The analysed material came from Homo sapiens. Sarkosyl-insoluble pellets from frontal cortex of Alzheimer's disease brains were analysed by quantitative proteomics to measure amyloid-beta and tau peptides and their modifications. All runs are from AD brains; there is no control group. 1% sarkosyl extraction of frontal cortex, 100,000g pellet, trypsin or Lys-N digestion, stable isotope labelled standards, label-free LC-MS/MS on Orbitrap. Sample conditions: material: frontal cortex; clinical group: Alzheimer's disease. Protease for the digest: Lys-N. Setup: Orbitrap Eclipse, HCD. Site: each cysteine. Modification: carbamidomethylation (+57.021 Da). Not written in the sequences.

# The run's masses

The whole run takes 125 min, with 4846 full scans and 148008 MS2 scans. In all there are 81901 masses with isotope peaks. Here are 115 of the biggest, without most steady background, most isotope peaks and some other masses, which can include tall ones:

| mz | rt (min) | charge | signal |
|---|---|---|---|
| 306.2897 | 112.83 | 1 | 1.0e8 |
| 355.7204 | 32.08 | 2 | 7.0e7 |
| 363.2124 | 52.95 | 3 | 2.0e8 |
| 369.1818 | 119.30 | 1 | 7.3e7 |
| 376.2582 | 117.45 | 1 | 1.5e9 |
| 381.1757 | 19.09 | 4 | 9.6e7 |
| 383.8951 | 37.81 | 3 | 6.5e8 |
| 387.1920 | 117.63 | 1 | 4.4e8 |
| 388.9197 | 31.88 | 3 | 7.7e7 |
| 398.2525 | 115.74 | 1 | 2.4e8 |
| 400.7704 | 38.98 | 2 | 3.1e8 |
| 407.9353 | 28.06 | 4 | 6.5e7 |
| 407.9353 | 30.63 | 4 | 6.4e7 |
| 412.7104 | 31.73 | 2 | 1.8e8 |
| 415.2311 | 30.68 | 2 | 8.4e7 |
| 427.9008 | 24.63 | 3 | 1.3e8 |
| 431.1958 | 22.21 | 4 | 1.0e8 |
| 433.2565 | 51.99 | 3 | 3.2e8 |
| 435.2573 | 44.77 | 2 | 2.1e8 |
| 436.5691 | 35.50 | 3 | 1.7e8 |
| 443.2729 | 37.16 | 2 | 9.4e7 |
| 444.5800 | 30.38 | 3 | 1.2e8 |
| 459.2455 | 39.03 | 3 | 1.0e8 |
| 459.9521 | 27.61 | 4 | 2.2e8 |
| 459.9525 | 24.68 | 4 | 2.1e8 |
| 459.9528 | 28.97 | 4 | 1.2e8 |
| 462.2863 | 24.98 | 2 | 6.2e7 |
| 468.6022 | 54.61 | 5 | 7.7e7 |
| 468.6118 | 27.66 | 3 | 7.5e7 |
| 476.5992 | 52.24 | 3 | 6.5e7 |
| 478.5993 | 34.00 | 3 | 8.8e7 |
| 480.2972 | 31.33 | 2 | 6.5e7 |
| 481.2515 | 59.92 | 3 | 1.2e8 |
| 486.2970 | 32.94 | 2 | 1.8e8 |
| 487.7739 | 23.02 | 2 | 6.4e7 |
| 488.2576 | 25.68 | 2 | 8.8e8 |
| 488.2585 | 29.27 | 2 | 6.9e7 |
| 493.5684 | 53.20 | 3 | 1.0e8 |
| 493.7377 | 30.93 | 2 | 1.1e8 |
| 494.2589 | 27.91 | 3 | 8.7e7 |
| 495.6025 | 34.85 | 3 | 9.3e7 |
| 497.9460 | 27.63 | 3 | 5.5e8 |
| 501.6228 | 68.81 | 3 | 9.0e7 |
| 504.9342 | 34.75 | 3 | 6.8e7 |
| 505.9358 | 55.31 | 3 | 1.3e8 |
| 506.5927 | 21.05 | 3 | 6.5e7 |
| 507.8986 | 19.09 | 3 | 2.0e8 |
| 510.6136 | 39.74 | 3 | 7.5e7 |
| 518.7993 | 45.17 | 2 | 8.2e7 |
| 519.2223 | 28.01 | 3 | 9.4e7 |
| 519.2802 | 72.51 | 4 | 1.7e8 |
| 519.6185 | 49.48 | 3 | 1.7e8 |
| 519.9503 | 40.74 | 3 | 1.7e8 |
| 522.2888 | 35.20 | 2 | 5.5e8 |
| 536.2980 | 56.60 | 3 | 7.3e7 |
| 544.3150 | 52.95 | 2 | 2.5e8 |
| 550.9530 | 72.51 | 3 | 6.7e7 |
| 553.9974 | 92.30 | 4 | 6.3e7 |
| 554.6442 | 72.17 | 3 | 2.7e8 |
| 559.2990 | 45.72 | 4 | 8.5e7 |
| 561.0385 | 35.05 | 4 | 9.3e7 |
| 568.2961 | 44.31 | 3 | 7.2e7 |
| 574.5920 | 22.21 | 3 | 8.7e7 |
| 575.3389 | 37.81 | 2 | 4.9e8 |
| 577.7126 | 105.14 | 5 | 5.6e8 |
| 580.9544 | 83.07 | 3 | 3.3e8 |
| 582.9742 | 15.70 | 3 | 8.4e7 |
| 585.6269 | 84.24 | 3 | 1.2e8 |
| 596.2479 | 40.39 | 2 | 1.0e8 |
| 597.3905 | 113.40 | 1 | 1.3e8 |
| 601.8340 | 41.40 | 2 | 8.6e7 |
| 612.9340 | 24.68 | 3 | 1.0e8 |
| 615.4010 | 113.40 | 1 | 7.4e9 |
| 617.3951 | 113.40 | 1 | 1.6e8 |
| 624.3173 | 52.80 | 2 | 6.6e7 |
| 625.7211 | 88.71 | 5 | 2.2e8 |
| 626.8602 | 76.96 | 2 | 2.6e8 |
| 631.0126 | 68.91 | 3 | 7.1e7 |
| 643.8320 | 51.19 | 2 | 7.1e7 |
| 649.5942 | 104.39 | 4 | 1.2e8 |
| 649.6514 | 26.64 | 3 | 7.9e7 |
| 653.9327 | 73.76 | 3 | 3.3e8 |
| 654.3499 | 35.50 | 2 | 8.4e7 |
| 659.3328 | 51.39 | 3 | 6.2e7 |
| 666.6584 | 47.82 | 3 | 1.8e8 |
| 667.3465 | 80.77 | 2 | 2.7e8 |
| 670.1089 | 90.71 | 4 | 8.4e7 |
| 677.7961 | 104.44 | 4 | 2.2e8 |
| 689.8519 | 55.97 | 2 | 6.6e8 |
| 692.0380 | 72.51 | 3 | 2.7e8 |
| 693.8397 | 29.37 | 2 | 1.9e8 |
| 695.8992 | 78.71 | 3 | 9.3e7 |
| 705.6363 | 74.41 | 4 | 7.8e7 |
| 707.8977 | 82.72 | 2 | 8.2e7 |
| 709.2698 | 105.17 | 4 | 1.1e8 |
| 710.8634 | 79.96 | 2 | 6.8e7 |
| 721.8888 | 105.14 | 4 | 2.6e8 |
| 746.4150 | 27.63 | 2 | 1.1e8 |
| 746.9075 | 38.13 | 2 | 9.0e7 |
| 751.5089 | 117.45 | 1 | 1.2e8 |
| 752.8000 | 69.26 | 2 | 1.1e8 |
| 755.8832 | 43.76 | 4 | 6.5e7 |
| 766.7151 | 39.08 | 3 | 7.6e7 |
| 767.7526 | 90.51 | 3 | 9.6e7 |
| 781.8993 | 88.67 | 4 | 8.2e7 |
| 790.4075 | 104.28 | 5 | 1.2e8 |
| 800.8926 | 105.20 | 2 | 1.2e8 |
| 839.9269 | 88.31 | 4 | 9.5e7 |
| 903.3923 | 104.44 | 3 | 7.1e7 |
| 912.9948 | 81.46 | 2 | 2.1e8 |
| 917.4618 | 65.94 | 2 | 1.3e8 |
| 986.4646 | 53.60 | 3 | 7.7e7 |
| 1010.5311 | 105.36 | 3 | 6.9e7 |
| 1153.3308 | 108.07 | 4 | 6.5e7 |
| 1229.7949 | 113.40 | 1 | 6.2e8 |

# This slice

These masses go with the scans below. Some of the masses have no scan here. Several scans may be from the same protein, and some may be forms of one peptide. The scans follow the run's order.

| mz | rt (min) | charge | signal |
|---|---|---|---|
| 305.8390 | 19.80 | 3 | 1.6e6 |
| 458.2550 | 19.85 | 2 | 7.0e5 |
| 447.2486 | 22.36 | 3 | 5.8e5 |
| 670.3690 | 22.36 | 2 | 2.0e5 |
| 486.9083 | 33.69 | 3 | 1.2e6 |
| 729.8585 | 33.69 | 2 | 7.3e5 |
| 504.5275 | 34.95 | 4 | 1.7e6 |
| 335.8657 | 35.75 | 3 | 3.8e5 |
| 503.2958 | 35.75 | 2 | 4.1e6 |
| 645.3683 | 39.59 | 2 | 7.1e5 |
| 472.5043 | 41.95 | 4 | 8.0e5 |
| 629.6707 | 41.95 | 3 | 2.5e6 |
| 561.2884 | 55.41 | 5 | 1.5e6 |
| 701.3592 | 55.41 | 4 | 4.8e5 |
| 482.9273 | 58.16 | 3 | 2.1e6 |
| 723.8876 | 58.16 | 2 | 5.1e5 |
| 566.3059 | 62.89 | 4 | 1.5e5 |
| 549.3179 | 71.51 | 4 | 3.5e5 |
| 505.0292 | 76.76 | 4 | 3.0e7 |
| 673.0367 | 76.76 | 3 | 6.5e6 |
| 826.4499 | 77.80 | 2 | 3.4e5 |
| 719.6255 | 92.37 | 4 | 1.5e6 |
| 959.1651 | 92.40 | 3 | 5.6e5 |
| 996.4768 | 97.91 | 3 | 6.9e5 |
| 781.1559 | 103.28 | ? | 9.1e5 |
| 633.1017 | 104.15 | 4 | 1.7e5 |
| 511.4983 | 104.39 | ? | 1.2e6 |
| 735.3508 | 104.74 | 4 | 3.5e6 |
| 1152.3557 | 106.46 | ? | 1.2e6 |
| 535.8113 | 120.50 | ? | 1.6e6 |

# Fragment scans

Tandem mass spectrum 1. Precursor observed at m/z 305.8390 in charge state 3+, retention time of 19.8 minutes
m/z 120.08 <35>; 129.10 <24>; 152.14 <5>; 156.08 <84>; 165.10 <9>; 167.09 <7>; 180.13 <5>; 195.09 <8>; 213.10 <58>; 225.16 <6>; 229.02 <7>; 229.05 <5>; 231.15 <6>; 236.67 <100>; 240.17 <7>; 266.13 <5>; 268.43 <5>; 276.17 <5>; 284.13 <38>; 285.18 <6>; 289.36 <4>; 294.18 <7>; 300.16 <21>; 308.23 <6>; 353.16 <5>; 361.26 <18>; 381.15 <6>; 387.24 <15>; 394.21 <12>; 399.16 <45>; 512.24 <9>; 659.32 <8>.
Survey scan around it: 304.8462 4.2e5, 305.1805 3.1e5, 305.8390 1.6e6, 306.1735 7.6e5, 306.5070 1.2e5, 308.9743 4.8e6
Rank 1: KKFLDAGH, 0.99
Matched peaks: 120.08: immonium F | 129.10: b2²⁺ | 156.08: y1 | 195.09: y2-H2O | 213.10: y2 | 240.17: b2-NH3 | 266.13: y3-H2O | 284.13: y3 | 300.16: precursor-NH3³⁺ | 381.15: y4-H2O | 387.24: b3-NH3 | 394.21: y7²⁺ | 399.16: y4 | 512.24: y5 | 659.32: y6

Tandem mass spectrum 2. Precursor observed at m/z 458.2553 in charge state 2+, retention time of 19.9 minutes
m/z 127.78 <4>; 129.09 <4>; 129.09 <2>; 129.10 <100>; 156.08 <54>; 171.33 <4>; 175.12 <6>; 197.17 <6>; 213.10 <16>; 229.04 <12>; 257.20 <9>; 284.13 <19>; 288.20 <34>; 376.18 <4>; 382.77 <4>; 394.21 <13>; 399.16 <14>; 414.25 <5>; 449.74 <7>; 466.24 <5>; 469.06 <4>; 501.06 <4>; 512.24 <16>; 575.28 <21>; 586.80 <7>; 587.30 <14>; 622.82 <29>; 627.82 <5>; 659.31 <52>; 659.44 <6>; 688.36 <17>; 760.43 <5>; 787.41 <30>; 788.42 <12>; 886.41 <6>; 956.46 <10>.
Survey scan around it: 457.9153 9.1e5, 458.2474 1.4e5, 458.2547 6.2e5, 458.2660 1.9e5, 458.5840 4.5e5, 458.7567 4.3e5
Same neutral mass as scan 1, at another charge and at about the same time. The peaks in common include scan 1's y1, y2, y3, y4, y5, y6 and y7²⁺.
Rank 1: KKFLDAGH, 0.99
Matched peaks: 156.08: y1 | 213.10: y2 | 257.20: b2 | 284.13: y3 | 376.18: int(FLD) | 394.21: y7²⁺ | 399.16: y4 | 449.74: precursor-NH3²⁺ | 512.24: y5 | 659.31: y6 | 760.43: b7 | 787.41: y7

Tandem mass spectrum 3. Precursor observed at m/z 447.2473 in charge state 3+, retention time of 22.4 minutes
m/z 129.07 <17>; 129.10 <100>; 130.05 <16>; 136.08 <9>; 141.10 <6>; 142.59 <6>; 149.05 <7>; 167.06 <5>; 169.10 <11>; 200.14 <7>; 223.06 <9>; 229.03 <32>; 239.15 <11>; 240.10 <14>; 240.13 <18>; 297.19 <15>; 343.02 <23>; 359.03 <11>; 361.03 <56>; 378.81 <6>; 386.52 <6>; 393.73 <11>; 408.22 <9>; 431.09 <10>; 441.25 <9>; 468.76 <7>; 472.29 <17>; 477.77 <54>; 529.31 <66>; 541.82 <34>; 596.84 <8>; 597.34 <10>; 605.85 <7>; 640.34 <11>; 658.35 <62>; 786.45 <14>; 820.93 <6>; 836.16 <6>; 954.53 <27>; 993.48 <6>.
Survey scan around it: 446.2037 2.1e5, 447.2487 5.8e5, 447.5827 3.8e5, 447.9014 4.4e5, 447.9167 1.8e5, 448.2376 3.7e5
Rank 1: (+42.01)-SQKPAKEGPRLS, 0.99
Matched peaks: 130.05: b1 | 141.10: int(PA-CO) | 169.10: int(PA) | 200.14: int(AK) | 240.10: b2-H2O | 297.19: int(KPA) | 393.73: y7²⁺ | 441.25: precursor-H2O³⁺ | 468.76: y9-H2O²⁺ | 472.29: y4 | 477.77: y9²⁺ | 529.31: y5 | 541.82: y10²⁺ | 596.84: y11-H2O²⁺ | 597.34: y11-NH3²⁺ | 605.85: y11²⁺ | 640.34: y6-H2O | 658.35: y6 | 786.45: y7 | 954.53: y9

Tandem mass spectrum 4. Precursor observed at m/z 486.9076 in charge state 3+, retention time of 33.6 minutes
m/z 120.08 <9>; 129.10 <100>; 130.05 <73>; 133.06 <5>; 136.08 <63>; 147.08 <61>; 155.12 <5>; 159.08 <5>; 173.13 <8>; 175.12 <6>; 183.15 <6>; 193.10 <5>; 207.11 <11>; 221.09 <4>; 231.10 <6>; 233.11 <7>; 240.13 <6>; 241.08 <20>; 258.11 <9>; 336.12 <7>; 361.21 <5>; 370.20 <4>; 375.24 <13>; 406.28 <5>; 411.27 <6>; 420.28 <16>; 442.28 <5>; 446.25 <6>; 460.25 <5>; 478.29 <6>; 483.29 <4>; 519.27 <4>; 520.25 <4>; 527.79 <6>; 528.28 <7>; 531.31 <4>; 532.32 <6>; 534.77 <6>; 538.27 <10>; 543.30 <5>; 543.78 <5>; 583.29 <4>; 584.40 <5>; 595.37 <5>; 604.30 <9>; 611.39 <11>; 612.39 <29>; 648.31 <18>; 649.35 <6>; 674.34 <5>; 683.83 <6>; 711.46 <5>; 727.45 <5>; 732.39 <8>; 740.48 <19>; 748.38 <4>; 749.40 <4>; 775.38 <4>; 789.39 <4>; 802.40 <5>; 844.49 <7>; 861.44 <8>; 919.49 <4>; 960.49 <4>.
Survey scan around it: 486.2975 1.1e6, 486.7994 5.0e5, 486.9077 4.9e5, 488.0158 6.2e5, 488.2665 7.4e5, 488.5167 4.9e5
Rank 1: KFEDKTVAYTEQ, 0.90
Matched peaks: 120.08: immonium F | 130.05: y1-NH3 | 136.08: immonium Y | 147.08: y1 | 258.11: y2-H2O | 460.25: b8²⁺ | 583.29: b10-H2O²⁺ | 648.31: b11-NH3²⁺ | 919.49: b8

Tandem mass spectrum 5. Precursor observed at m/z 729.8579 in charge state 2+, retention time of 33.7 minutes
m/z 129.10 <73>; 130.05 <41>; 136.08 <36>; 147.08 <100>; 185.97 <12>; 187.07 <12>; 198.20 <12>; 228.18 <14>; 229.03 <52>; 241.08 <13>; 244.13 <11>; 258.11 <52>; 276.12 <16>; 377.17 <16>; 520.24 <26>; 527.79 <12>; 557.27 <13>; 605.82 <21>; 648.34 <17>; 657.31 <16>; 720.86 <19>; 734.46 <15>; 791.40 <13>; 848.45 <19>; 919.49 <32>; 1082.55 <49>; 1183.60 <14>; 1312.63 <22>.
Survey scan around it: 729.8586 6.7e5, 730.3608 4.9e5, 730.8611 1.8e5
Rank 1: KFEDKTVAYTEQ, 0.99
Matched peaks: 130.05: y1-NH3 | 136.08: immonium Y | 147.08: y1 | 244.13: int(DK) | 258.11: y2-H2O | 276.12: y2 | 377.17: y3 | 520.24: b4 | 648.34: b5 | 657.31: y11-NH3²⁺ | 720.86: precursor-H2O²⁺ | 848.45: b7 | 919.49: b8 | 1082.55: b9 | 1183.60: b10 | 1312.63: b11

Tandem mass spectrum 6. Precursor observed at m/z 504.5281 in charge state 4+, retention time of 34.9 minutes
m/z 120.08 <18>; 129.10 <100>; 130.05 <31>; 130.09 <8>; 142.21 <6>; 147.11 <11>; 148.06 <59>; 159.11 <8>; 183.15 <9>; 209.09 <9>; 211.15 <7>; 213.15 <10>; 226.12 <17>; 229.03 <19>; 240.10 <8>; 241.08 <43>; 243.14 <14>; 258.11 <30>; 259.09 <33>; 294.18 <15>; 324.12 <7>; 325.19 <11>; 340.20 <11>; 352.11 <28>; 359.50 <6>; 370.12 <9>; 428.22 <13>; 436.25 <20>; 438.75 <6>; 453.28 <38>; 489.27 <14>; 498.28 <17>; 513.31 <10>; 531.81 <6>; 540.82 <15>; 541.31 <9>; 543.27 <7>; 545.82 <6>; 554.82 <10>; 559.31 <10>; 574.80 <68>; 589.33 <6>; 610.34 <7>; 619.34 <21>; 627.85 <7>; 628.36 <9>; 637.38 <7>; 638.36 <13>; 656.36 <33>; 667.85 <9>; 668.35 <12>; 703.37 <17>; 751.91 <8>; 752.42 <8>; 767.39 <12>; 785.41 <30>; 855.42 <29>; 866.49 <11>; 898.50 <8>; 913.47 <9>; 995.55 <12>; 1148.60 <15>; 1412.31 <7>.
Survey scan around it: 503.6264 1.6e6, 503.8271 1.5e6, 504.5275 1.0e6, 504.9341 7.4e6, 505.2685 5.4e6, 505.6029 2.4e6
Rank 1: KKQAGPASVPLRTEEEFK, 0.90
Matched peaks: 120.08: immonium F | 129.10: b2²⁺ | 130.09: y1-NH3 | 147.11: y1 | 226.12: int(AGP) | 294.18: y2 | 513.31: b5 | 574.80: y9²⁺ | 667.85: y11²⁺ | 668.35: y11²⁺ iso1 | 703.37: y12²⁺ | 751.91: y13²⁺ | 1148.60: y9

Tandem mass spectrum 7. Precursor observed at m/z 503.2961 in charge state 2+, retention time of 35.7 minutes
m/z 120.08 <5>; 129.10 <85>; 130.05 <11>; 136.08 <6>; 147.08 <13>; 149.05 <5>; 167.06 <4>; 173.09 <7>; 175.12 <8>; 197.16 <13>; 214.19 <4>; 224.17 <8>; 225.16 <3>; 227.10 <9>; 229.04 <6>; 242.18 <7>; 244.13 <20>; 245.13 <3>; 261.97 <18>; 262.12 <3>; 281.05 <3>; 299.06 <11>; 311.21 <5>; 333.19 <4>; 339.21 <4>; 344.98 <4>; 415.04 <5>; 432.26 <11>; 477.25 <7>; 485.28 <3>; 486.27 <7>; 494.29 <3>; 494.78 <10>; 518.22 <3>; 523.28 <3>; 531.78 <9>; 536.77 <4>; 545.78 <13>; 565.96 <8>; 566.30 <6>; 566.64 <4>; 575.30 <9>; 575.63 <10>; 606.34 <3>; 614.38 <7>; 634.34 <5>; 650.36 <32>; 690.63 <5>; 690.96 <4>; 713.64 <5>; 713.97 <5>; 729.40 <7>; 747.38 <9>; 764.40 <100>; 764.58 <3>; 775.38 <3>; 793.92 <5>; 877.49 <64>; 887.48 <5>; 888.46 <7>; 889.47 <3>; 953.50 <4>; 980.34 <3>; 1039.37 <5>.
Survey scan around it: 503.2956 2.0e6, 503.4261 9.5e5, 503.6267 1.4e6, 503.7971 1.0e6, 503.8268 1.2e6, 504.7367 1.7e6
Rank 1: KLNFAVASR, 0.99
Matched peaks: 120.08: immonium F | 175.12: y1 | 214.19: a2 | 224.17: b2-H2O | 225.16: b2-NH3 | 242.18: b2 | 245.13: y2-NH3 | 262.12: int(NF) | 333.19: y3 | 339.21: b3-NH3 | 432.26: y4 | 485.28: b4-H2O | 486.27: b4-NH3 | 494.29: precursor-H2O²⁺ | 494.78: precursor-NH3²⁺ | 650.36: y6 | 747.38: y7-NH3 | 764.40: y7 | 877.49: y8

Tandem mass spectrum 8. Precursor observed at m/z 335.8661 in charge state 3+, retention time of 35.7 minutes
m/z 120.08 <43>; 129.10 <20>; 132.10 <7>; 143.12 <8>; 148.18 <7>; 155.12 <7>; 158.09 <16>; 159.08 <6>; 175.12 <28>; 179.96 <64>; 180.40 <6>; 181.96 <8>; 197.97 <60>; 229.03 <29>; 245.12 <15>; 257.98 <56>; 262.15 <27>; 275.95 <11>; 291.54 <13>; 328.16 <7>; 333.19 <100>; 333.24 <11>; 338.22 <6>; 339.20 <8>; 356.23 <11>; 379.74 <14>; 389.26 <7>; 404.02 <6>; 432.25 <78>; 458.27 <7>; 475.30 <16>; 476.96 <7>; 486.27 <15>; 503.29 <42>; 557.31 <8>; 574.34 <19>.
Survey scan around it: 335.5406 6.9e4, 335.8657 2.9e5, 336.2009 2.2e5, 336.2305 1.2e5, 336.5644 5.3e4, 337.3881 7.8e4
The same neutral mass as scan 7, in a different charge state and at about the same time. Shared peaks include scan 7's y1, y3 and y4.
Rank 1: KLNFAVASR, 0.99
Matched peaks: 120.08: immonium F | 158.09: y1-NH3 | 175.12: y1 | 245.12: y2-NH3 | 262.15: y2 | 333.19: y3 | 338.22: b3-H2O | 339.20: b3-NH3 | 356.23: b3 | 432.25: y4 | 475.30: a4 | 486.27: b4-NH3 | 503.29: b4 | 557.31: b5-NH3 | 574.34: b5

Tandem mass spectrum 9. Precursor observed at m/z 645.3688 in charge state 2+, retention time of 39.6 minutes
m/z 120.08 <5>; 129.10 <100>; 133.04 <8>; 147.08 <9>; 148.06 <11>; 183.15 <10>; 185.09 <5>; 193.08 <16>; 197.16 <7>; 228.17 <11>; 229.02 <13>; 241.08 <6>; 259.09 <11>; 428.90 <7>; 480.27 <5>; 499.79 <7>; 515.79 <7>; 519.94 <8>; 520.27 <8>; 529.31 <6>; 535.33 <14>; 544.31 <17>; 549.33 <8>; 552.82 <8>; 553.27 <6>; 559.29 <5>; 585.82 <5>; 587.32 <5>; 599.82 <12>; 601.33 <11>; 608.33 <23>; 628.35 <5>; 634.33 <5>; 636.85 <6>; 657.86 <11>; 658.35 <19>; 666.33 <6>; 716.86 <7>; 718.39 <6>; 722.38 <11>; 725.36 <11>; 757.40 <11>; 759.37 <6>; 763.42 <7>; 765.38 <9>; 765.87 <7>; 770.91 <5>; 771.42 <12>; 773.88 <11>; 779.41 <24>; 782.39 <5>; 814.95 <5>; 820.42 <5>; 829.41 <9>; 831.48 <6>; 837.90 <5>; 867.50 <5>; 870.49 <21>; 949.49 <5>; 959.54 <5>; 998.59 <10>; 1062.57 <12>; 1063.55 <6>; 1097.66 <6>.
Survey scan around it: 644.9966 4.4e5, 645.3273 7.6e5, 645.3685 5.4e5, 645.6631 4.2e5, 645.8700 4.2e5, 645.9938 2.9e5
Rank 1: KVLADTKELVSS, 0.90
Matched peaks: 193.08: y2 | 228.17: b2 | 499.79: b9²⁺ | 549.33: b10²⁺ | 763.42: y7 | 867.50: b8-H2O | 998.59: b9 | 1062.57: y10 | 1097.66: b10

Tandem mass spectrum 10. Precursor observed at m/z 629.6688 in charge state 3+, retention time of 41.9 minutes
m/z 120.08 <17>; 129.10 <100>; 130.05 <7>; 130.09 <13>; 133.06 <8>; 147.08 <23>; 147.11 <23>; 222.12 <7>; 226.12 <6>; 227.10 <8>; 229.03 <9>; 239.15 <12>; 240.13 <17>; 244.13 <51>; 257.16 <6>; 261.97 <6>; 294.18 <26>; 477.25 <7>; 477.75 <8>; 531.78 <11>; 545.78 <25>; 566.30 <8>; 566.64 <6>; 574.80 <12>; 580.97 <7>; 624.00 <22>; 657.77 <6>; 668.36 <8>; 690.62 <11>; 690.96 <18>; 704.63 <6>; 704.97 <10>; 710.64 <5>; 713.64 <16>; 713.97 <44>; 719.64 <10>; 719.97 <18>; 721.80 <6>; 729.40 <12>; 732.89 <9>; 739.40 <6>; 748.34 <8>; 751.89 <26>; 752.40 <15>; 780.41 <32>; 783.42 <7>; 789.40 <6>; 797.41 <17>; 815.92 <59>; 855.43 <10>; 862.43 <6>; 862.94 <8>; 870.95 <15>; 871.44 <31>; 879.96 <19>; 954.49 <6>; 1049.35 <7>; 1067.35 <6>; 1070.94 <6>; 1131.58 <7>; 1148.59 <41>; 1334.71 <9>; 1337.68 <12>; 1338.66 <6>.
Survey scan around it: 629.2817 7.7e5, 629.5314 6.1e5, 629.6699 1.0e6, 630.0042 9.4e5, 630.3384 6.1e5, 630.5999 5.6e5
Compared with scan 6, this peptide measures about 128.10 Da lighter. The peaks in common include that scan's y1, y2, y9, y9²⁺ and y13²⁺.
Rank 1: KQAGPASVPLRTEEEFK, 0.99
Matched peaks: 120.08: b2-H2O²⁺ | 129.10: y1-H2O | 130.09: y1-NH3 | 147.11: y1 | 226.12: int(AGP) | 239.15: b2-H2O | 240.13: b2-NH3 | 257.16: b2 | 294.18: y2 | 566.30: y9-NH3²⁺ | 574.80: y9²⁺ | 624.00: precursor-NH3³⁺ | 668.36: b13²⁺ | 732.89: b14²⁺ | 739.40: b8 | 751.89: y13²⁺ | 780.41: y14²⁺ | 797.41: b15²⁺ | 815.92: y15²⁺ | 862.43: b16-NH3²⁺ | 862.94: b16-NH3²⁺ iso1 | 870.95: b16²⁺ | 871.44: y16-NH3²⁺ | 879.96: y16²⁺ | 1131.58: y9-NH3 | 1148.59: y9 | 1334.71: y11

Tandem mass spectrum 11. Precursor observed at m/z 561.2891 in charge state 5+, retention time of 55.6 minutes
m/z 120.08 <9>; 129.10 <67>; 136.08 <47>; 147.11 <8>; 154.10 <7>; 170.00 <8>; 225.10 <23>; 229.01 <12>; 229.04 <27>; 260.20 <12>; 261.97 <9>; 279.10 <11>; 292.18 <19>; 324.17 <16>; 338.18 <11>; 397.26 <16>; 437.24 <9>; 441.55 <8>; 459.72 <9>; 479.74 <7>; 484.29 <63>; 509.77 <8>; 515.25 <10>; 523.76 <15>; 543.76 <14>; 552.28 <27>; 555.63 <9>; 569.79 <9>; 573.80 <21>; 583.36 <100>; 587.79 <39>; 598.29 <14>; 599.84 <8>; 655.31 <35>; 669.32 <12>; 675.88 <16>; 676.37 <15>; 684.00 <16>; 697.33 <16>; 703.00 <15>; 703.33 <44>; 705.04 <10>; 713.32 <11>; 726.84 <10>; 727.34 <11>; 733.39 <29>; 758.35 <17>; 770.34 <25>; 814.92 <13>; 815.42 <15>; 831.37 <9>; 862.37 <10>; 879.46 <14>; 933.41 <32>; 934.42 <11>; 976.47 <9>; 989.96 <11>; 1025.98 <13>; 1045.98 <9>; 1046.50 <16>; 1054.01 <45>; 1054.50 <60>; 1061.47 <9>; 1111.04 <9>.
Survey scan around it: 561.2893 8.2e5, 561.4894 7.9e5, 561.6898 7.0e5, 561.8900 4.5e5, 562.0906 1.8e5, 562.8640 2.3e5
Rank 1: KIFRDGEEAGAYDGPRTADGIVSHLK, 0.90
Matched peaks: 120.08: immonium F | 129.10: y1-H2O | 136.08: immonium Y | 147.11: y1 | 225.10: int(SH) | 260.20: y2 | 279.10: int(YD) | 292.18: y5²⁺ | 324.17: int(VSH) | 338.18: int(SHL) | 397.26: y3 | 479.74: b8-NH3²⁺ | 484.29: y4 | 515.25: b9-NH3²⁺ | 523.76: b9²⁺ | 543.76: b10-NH3²⁺ | 552.28: b10²⁺ | 583.36: y5 | 587.79: b11²⁺ | 598.29: int(PRTADG) | 669.32: b12²⁺ | 675.88: y13²⁺ | 684.00: b19³⁺ | 703.00: b20³⁺ | 726.84: b13²⁺ | 727.34: b13²⁺ iso1 | 733.39: y14²⁺ | 814.92: y15²⁺ | 815.42: y15²⁺ iso1 | 1054.01: b20²⁺

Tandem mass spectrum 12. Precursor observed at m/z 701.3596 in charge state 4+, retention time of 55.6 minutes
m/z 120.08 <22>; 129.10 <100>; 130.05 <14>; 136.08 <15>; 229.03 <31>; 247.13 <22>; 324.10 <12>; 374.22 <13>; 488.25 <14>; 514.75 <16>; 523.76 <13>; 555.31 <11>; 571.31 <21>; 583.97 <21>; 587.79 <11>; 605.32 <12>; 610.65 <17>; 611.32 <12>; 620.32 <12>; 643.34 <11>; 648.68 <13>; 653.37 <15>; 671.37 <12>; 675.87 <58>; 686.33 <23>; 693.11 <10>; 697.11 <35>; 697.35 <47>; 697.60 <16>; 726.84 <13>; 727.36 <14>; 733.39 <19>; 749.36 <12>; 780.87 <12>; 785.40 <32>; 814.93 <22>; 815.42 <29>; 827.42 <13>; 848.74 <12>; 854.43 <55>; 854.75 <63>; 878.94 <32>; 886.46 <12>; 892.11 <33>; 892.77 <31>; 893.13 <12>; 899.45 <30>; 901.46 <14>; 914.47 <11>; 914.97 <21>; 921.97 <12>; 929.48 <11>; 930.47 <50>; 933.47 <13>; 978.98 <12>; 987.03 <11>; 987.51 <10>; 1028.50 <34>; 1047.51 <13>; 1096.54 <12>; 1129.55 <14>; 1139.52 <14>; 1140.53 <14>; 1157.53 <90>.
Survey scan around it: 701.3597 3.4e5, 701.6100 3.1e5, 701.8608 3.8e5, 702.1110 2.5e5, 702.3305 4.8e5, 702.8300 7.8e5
Same neutral mass as scan 11, in a different charge state and at about the same time. The peaks in common include scan 11's b9²⁺, b11²⁺, b13²⁺, y13²⁺, y14²⁺ and y15²⁺.
Rank 1: KIFRDGEEAGAYDGPRTADGIVSHLK, 0.90
Matched peaks: 120.08: immonium F | 129.10: y1-H2O | 136.08: immonium Y | 488.25: b8²⁺ | 514.75: b9-H2O²⁺ | 523.76: b9²⁺ | 587.79: b11²⁺ | 675.87: y13²⁺ | 697.11: precursor-NH3⁴⁺ | 726.84: b13²⁺ | 733.39: y14²⁺ | 814.93: y15²⁺ | 815.42: y15²⁺ iso1 | 854.43: y24³⁺ | 878.94: y17²⁺ | 892.11: y25³⁺ | 914.47: y18²⁺ | 914.97: y18²⁺ iso1 | 978.98: y19²⁺ | 1028.50: b9-H2O | 1129.55: y22²⁺
Probable co-eluting peptide: KEAELDVNEELD [z=2] - 247.13: y2 | 571.31: b5 | 686.33: b6 | 785.40: b7 | 1157.53: b10

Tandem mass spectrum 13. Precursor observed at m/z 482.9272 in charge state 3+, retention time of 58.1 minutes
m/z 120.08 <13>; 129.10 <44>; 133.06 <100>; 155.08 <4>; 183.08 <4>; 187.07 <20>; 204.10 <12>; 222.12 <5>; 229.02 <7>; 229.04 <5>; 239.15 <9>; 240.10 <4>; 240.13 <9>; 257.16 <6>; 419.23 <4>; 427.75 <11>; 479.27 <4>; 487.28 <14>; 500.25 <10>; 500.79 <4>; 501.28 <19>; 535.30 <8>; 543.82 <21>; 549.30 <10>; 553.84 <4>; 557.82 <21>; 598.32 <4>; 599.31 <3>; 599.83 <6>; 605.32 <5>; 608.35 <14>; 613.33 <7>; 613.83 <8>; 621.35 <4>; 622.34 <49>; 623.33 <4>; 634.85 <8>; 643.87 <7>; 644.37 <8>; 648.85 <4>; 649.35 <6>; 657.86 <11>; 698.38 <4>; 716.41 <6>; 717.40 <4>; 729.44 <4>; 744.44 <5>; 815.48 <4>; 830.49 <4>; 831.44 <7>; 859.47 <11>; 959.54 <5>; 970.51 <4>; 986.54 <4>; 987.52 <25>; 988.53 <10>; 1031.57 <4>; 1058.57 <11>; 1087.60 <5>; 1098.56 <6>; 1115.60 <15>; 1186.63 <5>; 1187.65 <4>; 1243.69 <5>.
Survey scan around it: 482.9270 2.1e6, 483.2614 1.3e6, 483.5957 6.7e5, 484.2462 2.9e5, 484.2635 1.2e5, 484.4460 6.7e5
Rank 1: KQQDVVRFLEAN, 0.99
Matched peaks: 120.08: b2-H2O²⁺ | 133.06: y1 | 187.07: y2-NH3 | 204.10: y2 | 239.15: b2-H2O | 240.13: b2-NH3 | 257.16: b2 | 419.23: b7-NH3²⁺ | 427.75: b7²⁺ | 500.25: b4 | 501.28: b8²⁺ | 557.82: b9²⁺ | 599.31: b5 | 613.33: b10-H2O²⁺ | 613.83: b10-NH3²⁺ | 622.34: b10²⁺ | 648.85: b11-H2O²⁺ | 649.35: b11-NH3²⁺ | 657.86: b11²⁺ | 698.38: b6 | 831.44: y7-NH3 | 1243.69: b10

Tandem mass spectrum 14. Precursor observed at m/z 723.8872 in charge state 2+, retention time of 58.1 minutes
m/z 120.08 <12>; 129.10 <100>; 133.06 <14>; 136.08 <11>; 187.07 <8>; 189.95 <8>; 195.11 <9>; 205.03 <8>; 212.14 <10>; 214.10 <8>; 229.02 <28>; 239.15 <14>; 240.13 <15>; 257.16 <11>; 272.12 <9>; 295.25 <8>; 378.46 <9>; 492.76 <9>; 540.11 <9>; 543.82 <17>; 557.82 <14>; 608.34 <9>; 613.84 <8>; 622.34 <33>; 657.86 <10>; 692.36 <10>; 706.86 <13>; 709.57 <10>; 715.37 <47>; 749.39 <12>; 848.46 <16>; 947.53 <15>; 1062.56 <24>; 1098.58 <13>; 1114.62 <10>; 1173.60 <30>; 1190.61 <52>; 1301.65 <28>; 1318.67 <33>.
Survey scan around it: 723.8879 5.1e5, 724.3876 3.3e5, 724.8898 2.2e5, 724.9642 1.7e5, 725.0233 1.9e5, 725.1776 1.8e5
Same neutral mass as scan 13, in a different charge state and at about the same time. Shared peaks include that scan's b2, b9²⁺, b10²⁺, b11²⁺ and y1.
Rank 1: KQQDVVRFLEAN, 0.99
Matched peaks: 120.08: immonium F | 133.06: y1 | 187.07: y2-NH3 | 239.15: b2-H2O | 240.13: b2-NH3 | 257.16: b2 | 557.82: b9²⁺ | 622.34: b10²⁺ | 657.86: b11²⁺ | 715.37: precursor-NH3²⁺ | 749.39: y6 | 848.46: y7 | 947.53: y8 | 1062.56: y9 | 1114.62: b9 | 1173.60: y10-NH3 | 1190.61: y10 | 1301.65: y11-NH3 | 1318.67: y11

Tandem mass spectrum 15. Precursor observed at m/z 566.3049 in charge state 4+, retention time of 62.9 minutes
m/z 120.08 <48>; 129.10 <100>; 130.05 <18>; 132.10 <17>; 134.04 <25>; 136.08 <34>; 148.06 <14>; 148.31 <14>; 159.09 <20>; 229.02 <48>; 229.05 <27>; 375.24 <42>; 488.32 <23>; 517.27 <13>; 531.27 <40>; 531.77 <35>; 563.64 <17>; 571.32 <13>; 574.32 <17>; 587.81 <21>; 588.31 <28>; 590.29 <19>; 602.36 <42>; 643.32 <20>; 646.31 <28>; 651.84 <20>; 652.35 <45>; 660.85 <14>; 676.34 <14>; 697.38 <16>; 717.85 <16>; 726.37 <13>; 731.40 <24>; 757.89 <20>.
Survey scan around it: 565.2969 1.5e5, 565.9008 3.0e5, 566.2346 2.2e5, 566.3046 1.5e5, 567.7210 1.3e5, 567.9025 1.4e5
Rank 1: KALDDSRFQIQQTENIIRS, 0.90
Matched peaks: 120.08: immonium F | 375.24: y3 | 488.32: y4 | 531.27: b9²⁺ | 587.81: b10²⁺ | 588.31: b10²⁺ iso1 | 602.36: y5 | 643.32: b11-NH3²⁺ | 651.84: b11²⁺ | 731.40: y6 | 757.89: b13-NH3²⁺

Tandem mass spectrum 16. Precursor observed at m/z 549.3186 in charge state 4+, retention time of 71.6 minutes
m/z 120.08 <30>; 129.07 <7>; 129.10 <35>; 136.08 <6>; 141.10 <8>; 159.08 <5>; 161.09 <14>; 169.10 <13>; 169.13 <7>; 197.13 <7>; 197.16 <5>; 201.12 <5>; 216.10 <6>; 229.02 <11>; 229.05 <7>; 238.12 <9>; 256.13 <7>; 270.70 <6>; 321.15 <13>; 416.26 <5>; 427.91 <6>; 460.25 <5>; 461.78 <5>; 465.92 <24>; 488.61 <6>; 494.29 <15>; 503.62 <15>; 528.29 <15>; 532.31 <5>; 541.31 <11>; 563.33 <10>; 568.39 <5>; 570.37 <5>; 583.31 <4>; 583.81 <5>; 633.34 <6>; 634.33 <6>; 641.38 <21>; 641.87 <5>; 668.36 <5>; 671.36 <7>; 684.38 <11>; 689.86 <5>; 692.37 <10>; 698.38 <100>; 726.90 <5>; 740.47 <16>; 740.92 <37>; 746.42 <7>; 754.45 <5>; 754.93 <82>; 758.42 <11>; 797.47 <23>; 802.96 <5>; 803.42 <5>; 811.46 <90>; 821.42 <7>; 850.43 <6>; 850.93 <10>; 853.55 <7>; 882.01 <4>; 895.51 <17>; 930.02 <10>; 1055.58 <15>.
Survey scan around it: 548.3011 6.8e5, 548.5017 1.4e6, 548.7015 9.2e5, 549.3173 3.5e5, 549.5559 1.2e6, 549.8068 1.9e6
Rank 1: KTGVLAAVLASQPSIPRSVGKD, 0.60
Matched peaks: 528.29: y10²⁺ | 570.37: b6 | 583.31: y11-H2O²⁺ | 583.81: y11-NH3²⁺ | 671.36: y13²⁺ | 740.47: b8 | 758.42: y7 | 853.55: b9 | 930.02: b19-NH3²⁺ | 1055.58: y10

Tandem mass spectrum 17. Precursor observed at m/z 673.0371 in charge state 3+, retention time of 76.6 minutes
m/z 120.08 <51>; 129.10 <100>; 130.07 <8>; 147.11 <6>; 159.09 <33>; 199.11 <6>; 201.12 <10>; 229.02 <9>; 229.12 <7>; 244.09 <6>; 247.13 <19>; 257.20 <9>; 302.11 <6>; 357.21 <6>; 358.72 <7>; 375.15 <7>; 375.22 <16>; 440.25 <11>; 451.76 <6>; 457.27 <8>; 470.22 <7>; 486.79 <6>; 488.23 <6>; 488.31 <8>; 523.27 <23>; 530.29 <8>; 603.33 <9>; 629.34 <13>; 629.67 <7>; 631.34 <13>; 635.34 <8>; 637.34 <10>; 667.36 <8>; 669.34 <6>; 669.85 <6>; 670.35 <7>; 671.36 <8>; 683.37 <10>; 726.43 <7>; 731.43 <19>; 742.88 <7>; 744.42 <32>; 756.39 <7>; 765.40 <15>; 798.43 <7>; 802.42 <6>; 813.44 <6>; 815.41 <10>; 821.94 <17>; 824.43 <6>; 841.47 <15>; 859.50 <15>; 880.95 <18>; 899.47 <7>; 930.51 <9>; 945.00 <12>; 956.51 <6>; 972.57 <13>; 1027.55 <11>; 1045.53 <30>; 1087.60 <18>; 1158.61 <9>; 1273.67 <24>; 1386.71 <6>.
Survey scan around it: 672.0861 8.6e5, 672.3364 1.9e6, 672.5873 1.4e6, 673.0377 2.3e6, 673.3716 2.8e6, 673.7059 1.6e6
Rank 1: KKSADTLWDIQKDLKDL, 0.90
Matched peaks: 129.10: b2²⁺ | 159.09: immonium W | 229.12: y2-H2O | 247.13: y2 | 257.20: b2 | 302.11: int(WD) | 357.21: y3-H2O | 375.15: int(SADT) | 375.22: y3 | 486.79: y8²⁺ | 488.31: y4 | 523.27: b9²⁺ | 530.29: b5 | 603.33: y5 | 631.34: b6 | 637.34: y10²⁺ | 667.36: precursor-NH3³⁺ | 731.43: y6 | 744.42: b7 | 756.39: b13-H2O²⁺ | 765.40: b13²⁺ | 813.44: b14-NH3²⁺ | 821.94: b14²⁺ | 841.47: y7-H2O | 880.95: y15²⁺ | 930.51: b8 | 945.00: y16²⁺ | 972.57: y8 | 1045.53: b9 | 1087.60: y9 | 1158.61: b10 | 1273.67: y10

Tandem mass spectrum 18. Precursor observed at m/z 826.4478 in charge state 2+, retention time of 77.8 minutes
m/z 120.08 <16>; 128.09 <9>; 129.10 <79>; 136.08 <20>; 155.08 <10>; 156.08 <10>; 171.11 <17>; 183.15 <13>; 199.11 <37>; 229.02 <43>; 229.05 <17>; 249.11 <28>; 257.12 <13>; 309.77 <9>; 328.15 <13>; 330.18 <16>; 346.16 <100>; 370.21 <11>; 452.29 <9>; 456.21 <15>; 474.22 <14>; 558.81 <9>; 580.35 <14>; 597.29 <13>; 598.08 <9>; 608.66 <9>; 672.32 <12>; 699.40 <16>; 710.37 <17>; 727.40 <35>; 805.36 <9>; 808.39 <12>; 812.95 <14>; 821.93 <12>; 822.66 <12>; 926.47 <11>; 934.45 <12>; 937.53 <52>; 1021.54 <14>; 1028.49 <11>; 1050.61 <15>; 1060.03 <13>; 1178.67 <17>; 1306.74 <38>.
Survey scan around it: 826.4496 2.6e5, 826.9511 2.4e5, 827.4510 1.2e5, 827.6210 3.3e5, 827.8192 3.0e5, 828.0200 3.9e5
Rank 1: KLEENLPILQQPTE, 0.90
Matched peaks: 171.11: int(PT-CO) | 199.11: int(PT) | 249.11: y2 | 257.12: int(QQ) | 328.15: y3-H2O | 346.16: y3 | 370.21: int(LQQ) | 456.21: y4-H2O | 474.22: y4 | 597.29: b5-NH3 | 699.40: a6 | 710.37: b6-NH3 | 727.40: b6 | 937.53: b8 | 1021.54: y9-NH3 | 1050.61: b9 | 1178.67: b10 | 1306.74: b11

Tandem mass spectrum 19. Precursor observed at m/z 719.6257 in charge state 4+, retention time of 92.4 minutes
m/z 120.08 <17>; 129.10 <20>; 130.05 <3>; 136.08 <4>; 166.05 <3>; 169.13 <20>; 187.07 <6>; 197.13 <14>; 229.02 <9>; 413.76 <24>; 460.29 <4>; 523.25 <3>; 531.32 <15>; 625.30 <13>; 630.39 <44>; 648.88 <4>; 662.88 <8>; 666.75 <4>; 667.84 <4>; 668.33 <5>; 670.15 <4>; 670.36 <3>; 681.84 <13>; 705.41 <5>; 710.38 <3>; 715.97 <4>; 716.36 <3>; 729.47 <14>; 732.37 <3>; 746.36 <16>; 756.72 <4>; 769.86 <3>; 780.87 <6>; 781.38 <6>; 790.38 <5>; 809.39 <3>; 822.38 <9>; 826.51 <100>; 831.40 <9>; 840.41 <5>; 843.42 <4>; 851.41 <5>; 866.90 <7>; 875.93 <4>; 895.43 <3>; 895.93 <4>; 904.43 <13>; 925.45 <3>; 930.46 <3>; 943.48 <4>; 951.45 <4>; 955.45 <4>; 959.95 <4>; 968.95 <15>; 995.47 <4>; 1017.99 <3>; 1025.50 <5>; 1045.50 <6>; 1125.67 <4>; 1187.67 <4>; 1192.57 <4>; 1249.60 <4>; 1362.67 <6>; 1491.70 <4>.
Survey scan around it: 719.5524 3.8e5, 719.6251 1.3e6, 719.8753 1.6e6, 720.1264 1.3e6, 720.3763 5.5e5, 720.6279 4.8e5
Rank 1: KTFSHELSDFGLESTAGEIPVVAIRTA, 0.99
Matched peaks: 120.08: immonium F | 169.13: int(PV-CO) | 187.07: int(GE) | 197.13: int(PV) | 413.76: y8²⁺ | 460.29: y4 | 523.25: b9²⁺ | 531.32: y5 | 625.30: b11²⁺ | 630.39: y6 | 681.84: b12²⁺ | 716.36: b20³⁺ | 729.47: y7 | 746.36: b13²⁺ | 780.87: b14-H2O²⁺ | 826.51: y8 | 831.40: b15-H2O²⁺ | 840.41: b15²⁺ | 843.42: b7 | 866.90: b16-H2O²⁺ | 875.93: b16²⁺ | 895.43: b17-H2O²⁺ | 895.93: b17-NH3²⁺ | 904.43: b17²⁺ | 930.46: b8 | 959.95: b18-H2O²⁺ | 968.95: b18²⁺ | 1025.50: b19²⁺ | 1045.50: b9 | 1125.67: y11 | 1192.57: b10 | 1249.60: b11 | 1362.67: b12 | 1491.70: b13

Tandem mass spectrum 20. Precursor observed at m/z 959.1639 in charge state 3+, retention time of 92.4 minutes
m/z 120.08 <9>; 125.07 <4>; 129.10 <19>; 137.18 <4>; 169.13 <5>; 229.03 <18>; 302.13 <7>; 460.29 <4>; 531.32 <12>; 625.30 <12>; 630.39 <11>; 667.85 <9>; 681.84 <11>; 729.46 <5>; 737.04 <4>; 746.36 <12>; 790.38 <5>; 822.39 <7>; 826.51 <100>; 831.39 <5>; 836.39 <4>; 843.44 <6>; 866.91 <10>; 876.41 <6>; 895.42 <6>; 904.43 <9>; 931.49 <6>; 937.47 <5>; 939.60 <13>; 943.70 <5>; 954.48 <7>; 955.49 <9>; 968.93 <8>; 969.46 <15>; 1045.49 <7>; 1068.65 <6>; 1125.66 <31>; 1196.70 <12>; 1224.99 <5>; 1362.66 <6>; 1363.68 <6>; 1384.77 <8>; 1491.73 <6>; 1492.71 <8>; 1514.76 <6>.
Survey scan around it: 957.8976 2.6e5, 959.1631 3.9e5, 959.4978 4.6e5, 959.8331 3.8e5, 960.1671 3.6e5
The same neutral mass as scan 19, in a different charge state and at about the same time. The peaks in common include scan 19's b17²⁺, b18²⁺, y4, y5, y6, y7, y8 and y11.
Rank 1: KTFSHELSDFGLESTAGEIPVVAIRTA, 0.99
Matched peaks: 120.08: immonium F | 460.29: y4 | 531.32: y5 | 625.30: b11²⁺ | 630.39: y6 | 681.84: b12²⁺ | 729.46: y7 | 746.36: b13²⁺ | 826.51: y8 | 831.39: b15-H2O²⁺ | 843.44: b7 | 866.91: b16-H2O²⁺ | 895.42: b17-H2O²⁺ | 904.43: b17²⁺ | 939.60: y9 | 968.93: b18²⁺ | 1045.49: b9 | 1068.65: y10 | 1125.66: y11 | 1196.70: y12 | 1362.66: b12 | 1384.77: y14 | 1491.73: b13

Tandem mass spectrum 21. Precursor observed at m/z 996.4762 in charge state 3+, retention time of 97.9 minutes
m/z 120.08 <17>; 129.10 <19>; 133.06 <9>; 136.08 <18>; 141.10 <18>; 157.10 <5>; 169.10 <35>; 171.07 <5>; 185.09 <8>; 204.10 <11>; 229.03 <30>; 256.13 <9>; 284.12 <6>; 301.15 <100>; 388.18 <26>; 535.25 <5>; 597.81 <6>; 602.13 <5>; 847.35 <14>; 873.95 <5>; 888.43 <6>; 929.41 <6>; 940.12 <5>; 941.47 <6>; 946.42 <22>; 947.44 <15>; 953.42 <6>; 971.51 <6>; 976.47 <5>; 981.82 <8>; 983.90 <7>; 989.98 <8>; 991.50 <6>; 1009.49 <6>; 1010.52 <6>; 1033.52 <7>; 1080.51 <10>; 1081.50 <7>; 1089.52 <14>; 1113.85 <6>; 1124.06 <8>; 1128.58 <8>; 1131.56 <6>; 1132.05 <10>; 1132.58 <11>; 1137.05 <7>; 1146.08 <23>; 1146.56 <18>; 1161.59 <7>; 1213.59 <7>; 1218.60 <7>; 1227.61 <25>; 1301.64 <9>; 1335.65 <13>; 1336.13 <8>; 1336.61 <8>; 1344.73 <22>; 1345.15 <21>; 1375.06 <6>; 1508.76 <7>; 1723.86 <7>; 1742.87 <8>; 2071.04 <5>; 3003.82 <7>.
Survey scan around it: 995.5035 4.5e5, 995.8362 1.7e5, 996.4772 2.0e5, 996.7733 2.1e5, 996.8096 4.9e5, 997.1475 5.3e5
Rank 1: KMDATANDVPSPYEVRGFPTIYFSPAN, 0.90
Matched peaks: 120.08: immonium F | 133.06: y1 | 136.08: immonium Y | 204.10: y2 | 256.13: int(SPA) | 284.12: y3-NH3 | 301.15: y3 | 388.18: y4 | 535.25: y5 | 847.35: b8 | 929.41: b9-NH3 | 946.42: b9 | 989.98: b18²⁺ | 991.50: y9-H2O | 1009.49: y9 | 1080.51: b20-NH3²⁺ | 1137.05: b21-NH3²⁺ | 1213.59: y11 | 1742.87: y15-H2O

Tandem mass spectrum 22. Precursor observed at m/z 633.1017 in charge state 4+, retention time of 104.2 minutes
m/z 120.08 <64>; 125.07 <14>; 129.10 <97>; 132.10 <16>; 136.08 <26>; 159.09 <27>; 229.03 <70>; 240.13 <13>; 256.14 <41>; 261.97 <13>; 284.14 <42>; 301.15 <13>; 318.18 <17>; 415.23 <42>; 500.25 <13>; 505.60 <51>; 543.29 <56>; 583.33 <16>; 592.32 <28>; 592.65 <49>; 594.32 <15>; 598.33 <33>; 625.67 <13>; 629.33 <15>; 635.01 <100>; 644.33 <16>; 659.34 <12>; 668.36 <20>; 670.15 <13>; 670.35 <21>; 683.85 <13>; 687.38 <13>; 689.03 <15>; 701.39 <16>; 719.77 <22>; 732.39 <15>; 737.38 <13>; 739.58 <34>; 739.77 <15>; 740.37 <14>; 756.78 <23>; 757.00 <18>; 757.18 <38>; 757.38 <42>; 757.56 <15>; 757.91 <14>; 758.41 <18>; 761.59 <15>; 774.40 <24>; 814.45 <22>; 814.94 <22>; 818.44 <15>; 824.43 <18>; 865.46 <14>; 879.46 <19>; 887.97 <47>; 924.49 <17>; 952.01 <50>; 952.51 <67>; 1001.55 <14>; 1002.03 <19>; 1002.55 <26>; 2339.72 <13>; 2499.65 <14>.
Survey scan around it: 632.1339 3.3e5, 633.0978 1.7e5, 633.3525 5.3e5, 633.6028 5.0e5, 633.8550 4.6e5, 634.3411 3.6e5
Rank 1: KQVPAHARDFHINLFQVLPWL, 0.99
Matched peaks: 120.08: b2-H2O²⁺ | 132.10: y1 | 159.09: immonium W | 240.13: b2-NH3 | 318.18: y2 | 415.23: y3 | 505.60: b13³⁺ | 543.29: b14³⁺ | 592.32: b15³⁺ | 592.65: b15³⁺ iso1 | 635.01: b16³⁺ | 644.33: b11²⁺ | 757.91: b13²⁺ | 758.41: y19³⁺ | 814.45: b14²⁺ | 879.46: b15-NH3²⁺ | 887.97: b15²⁺ | 952.01: b16²⁺ | 952.51: b16²⁺ iso1 | 1001.55: b17²⁺

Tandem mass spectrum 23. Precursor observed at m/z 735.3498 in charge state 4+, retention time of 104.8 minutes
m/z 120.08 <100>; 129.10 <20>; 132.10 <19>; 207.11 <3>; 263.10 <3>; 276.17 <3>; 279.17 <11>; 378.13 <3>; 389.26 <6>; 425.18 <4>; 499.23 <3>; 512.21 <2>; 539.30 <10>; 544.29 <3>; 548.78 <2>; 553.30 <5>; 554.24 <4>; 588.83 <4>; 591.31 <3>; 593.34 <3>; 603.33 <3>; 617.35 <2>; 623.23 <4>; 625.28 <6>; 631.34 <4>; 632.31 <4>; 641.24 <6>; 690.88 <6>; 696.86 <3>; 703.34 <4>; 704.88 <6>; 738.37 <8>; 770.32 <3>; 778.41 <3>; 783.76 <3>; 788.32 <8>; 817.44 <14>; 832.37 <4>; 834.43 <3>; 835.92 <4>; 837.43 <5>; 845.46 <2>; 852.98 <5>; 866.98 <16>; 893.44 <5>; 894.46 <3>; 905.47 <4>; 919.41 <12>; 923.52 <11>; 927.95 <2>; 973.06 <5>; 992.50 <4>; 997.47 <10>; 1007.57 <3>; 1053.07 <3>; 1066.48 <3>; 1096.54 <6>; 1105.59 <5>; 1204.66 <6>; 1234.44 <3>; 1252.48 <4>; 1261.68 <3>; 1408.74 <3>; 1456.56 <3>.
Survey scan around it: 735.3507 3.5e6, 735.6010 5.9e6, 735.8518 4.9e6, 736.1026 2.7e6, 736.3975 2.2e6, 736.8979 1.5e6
Rank 1: KFISDKDASIVGFFDDSFSEAHSEFL, 0.99
Matched peaks: 120.08: immonium F | 132.10: y1 | 263.10: int(FD) | 276.17: b2 | 279.17: y2 | 378.13: int(FDD) | 389.26: b3 | 425.18: int(SEAH) | 544.29: b10-H2O²⁺ | 553.30: b10²⁺ | 591.31: b5 | 631.34: b12²⁺ | 632.31: y5 | 703.34: y6 | 704.88: b13²⁺ | 778.41: b14²⁺ | 832.37: y7 | 834.43: b7 | 835.92: b15²⁺ | 893.44: b16²⁺ | 905.47: b8 | 919.41: y8 | 927.95: b17-H2O²⁺ | 992.50: b9 | 1066.48: y9 | 1105.59: b10 | 1204.66: b11 | 1261.68: b12 | 1408.74: b13

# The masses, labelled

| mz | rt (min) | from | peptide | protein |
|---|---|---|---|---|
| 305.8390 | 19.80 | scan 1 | KKFLDAGH | PDIA3 |
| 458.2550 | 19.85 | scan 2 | KKFLDAGH | PDIA3 |
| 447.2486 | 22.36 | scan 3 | (+42.01)-SQKPAKEGPRLS | MOBP |
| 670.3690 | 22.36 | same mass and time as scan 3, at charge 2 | (+42.01)-SQKPAKEGPRLS | MOBP |
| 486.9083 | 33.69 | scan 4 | KFEDKTVAYTEQ | PDIA3 |
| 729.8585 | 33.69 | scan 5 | KFEDKTVAYTEQ | PDIA3 |
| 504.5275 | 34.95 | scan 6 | KKQAGPASVPLRTEEEFK | PDIA3 |
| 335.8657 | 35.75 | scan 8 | KLNFAVASR | PDIA3 |
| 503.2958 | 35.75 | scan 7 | KLNFAVASR | PDIA3 |
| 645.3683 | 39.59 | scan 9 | KVLADTKELVSS | PLIN3 |
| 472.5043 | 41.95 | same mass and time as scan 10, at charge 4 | KQAGPASVPLRTEEEFK | PDIA3 |
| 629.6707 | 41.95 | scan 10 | KQAGPASVPLRTEEEFK | PDIA3 |
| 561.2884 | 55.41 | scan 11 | KIFRDGEEAGAYDGPRTADGIVSHLK | PDIA3 |
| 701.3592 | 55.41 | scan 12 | KIFRDGEEAGAYDGPRTADGIVSHLK | PDIA3 |
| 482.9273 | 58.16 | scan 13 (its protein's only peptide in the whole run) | KQQDVVRFLEAN | SH3BGRL2 (rests on one peptide) |
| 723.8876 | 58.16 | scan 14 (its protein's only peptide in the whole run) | KQQDVVRFLEAN | SH3BGRL2 (rests on one peptide) |
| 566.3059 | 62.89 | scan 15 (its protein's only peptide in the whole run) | KALDDSRFQIQQTENIIRS | SYNE1 (rests on one peptide) |
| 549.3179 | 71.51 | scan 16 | KTGVLAAVLASQPSIPRSVGKD (uncertain) | REPS1, if the peptide is right |
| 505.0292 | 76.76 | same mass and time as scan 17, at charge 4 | KKSADTLWDIQKDLKDL | - |
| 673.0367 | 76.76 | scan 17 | KKSADTLWDIQKDLKDL | - |
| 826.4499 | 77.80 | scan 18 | KLEENLPILQQPTE | PLIN3 |
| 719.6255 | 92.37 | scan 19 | KTFSHELSDFGLESTAGEIPVVAIRTA | PDIA3 |
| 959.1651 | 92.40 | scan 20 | KTFSHELSDFGLESTAGEIPVVAIRTA | PDIA3 |
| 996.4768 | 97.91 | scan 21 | KMDATANDVPSPYEVRGFPTIYFSPAN | PDIA3 |
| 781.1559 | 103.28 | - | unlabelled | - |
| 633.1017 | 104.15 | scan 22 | KQVPAHARDFHINLFQVLPWL | CFB |
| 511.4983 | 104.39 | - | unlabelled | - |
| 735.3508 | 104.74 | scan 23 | KFISDKDASIVGFFDDSFSEAHSEFL | PDIA3 |
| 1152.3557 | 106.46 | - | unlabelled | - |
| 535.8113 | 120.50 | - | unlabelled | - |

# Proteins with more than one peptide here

- Scans 1, 2, 4, 5, 6, 7, 8, 10, 11, 12, 19, 20, 21 and 23: 9 peptides of Protein disulfide-isomerase A3 (PDIA3, P30101). These scans cover residues 104-172, 214-225, 288-331 and 433-459 of its 505 residues.
- Scans 9 and 18: 2 peptides of Perilipin-3 (PLIN3, O60664). These scans cover residues 102-127 of its 434 residues.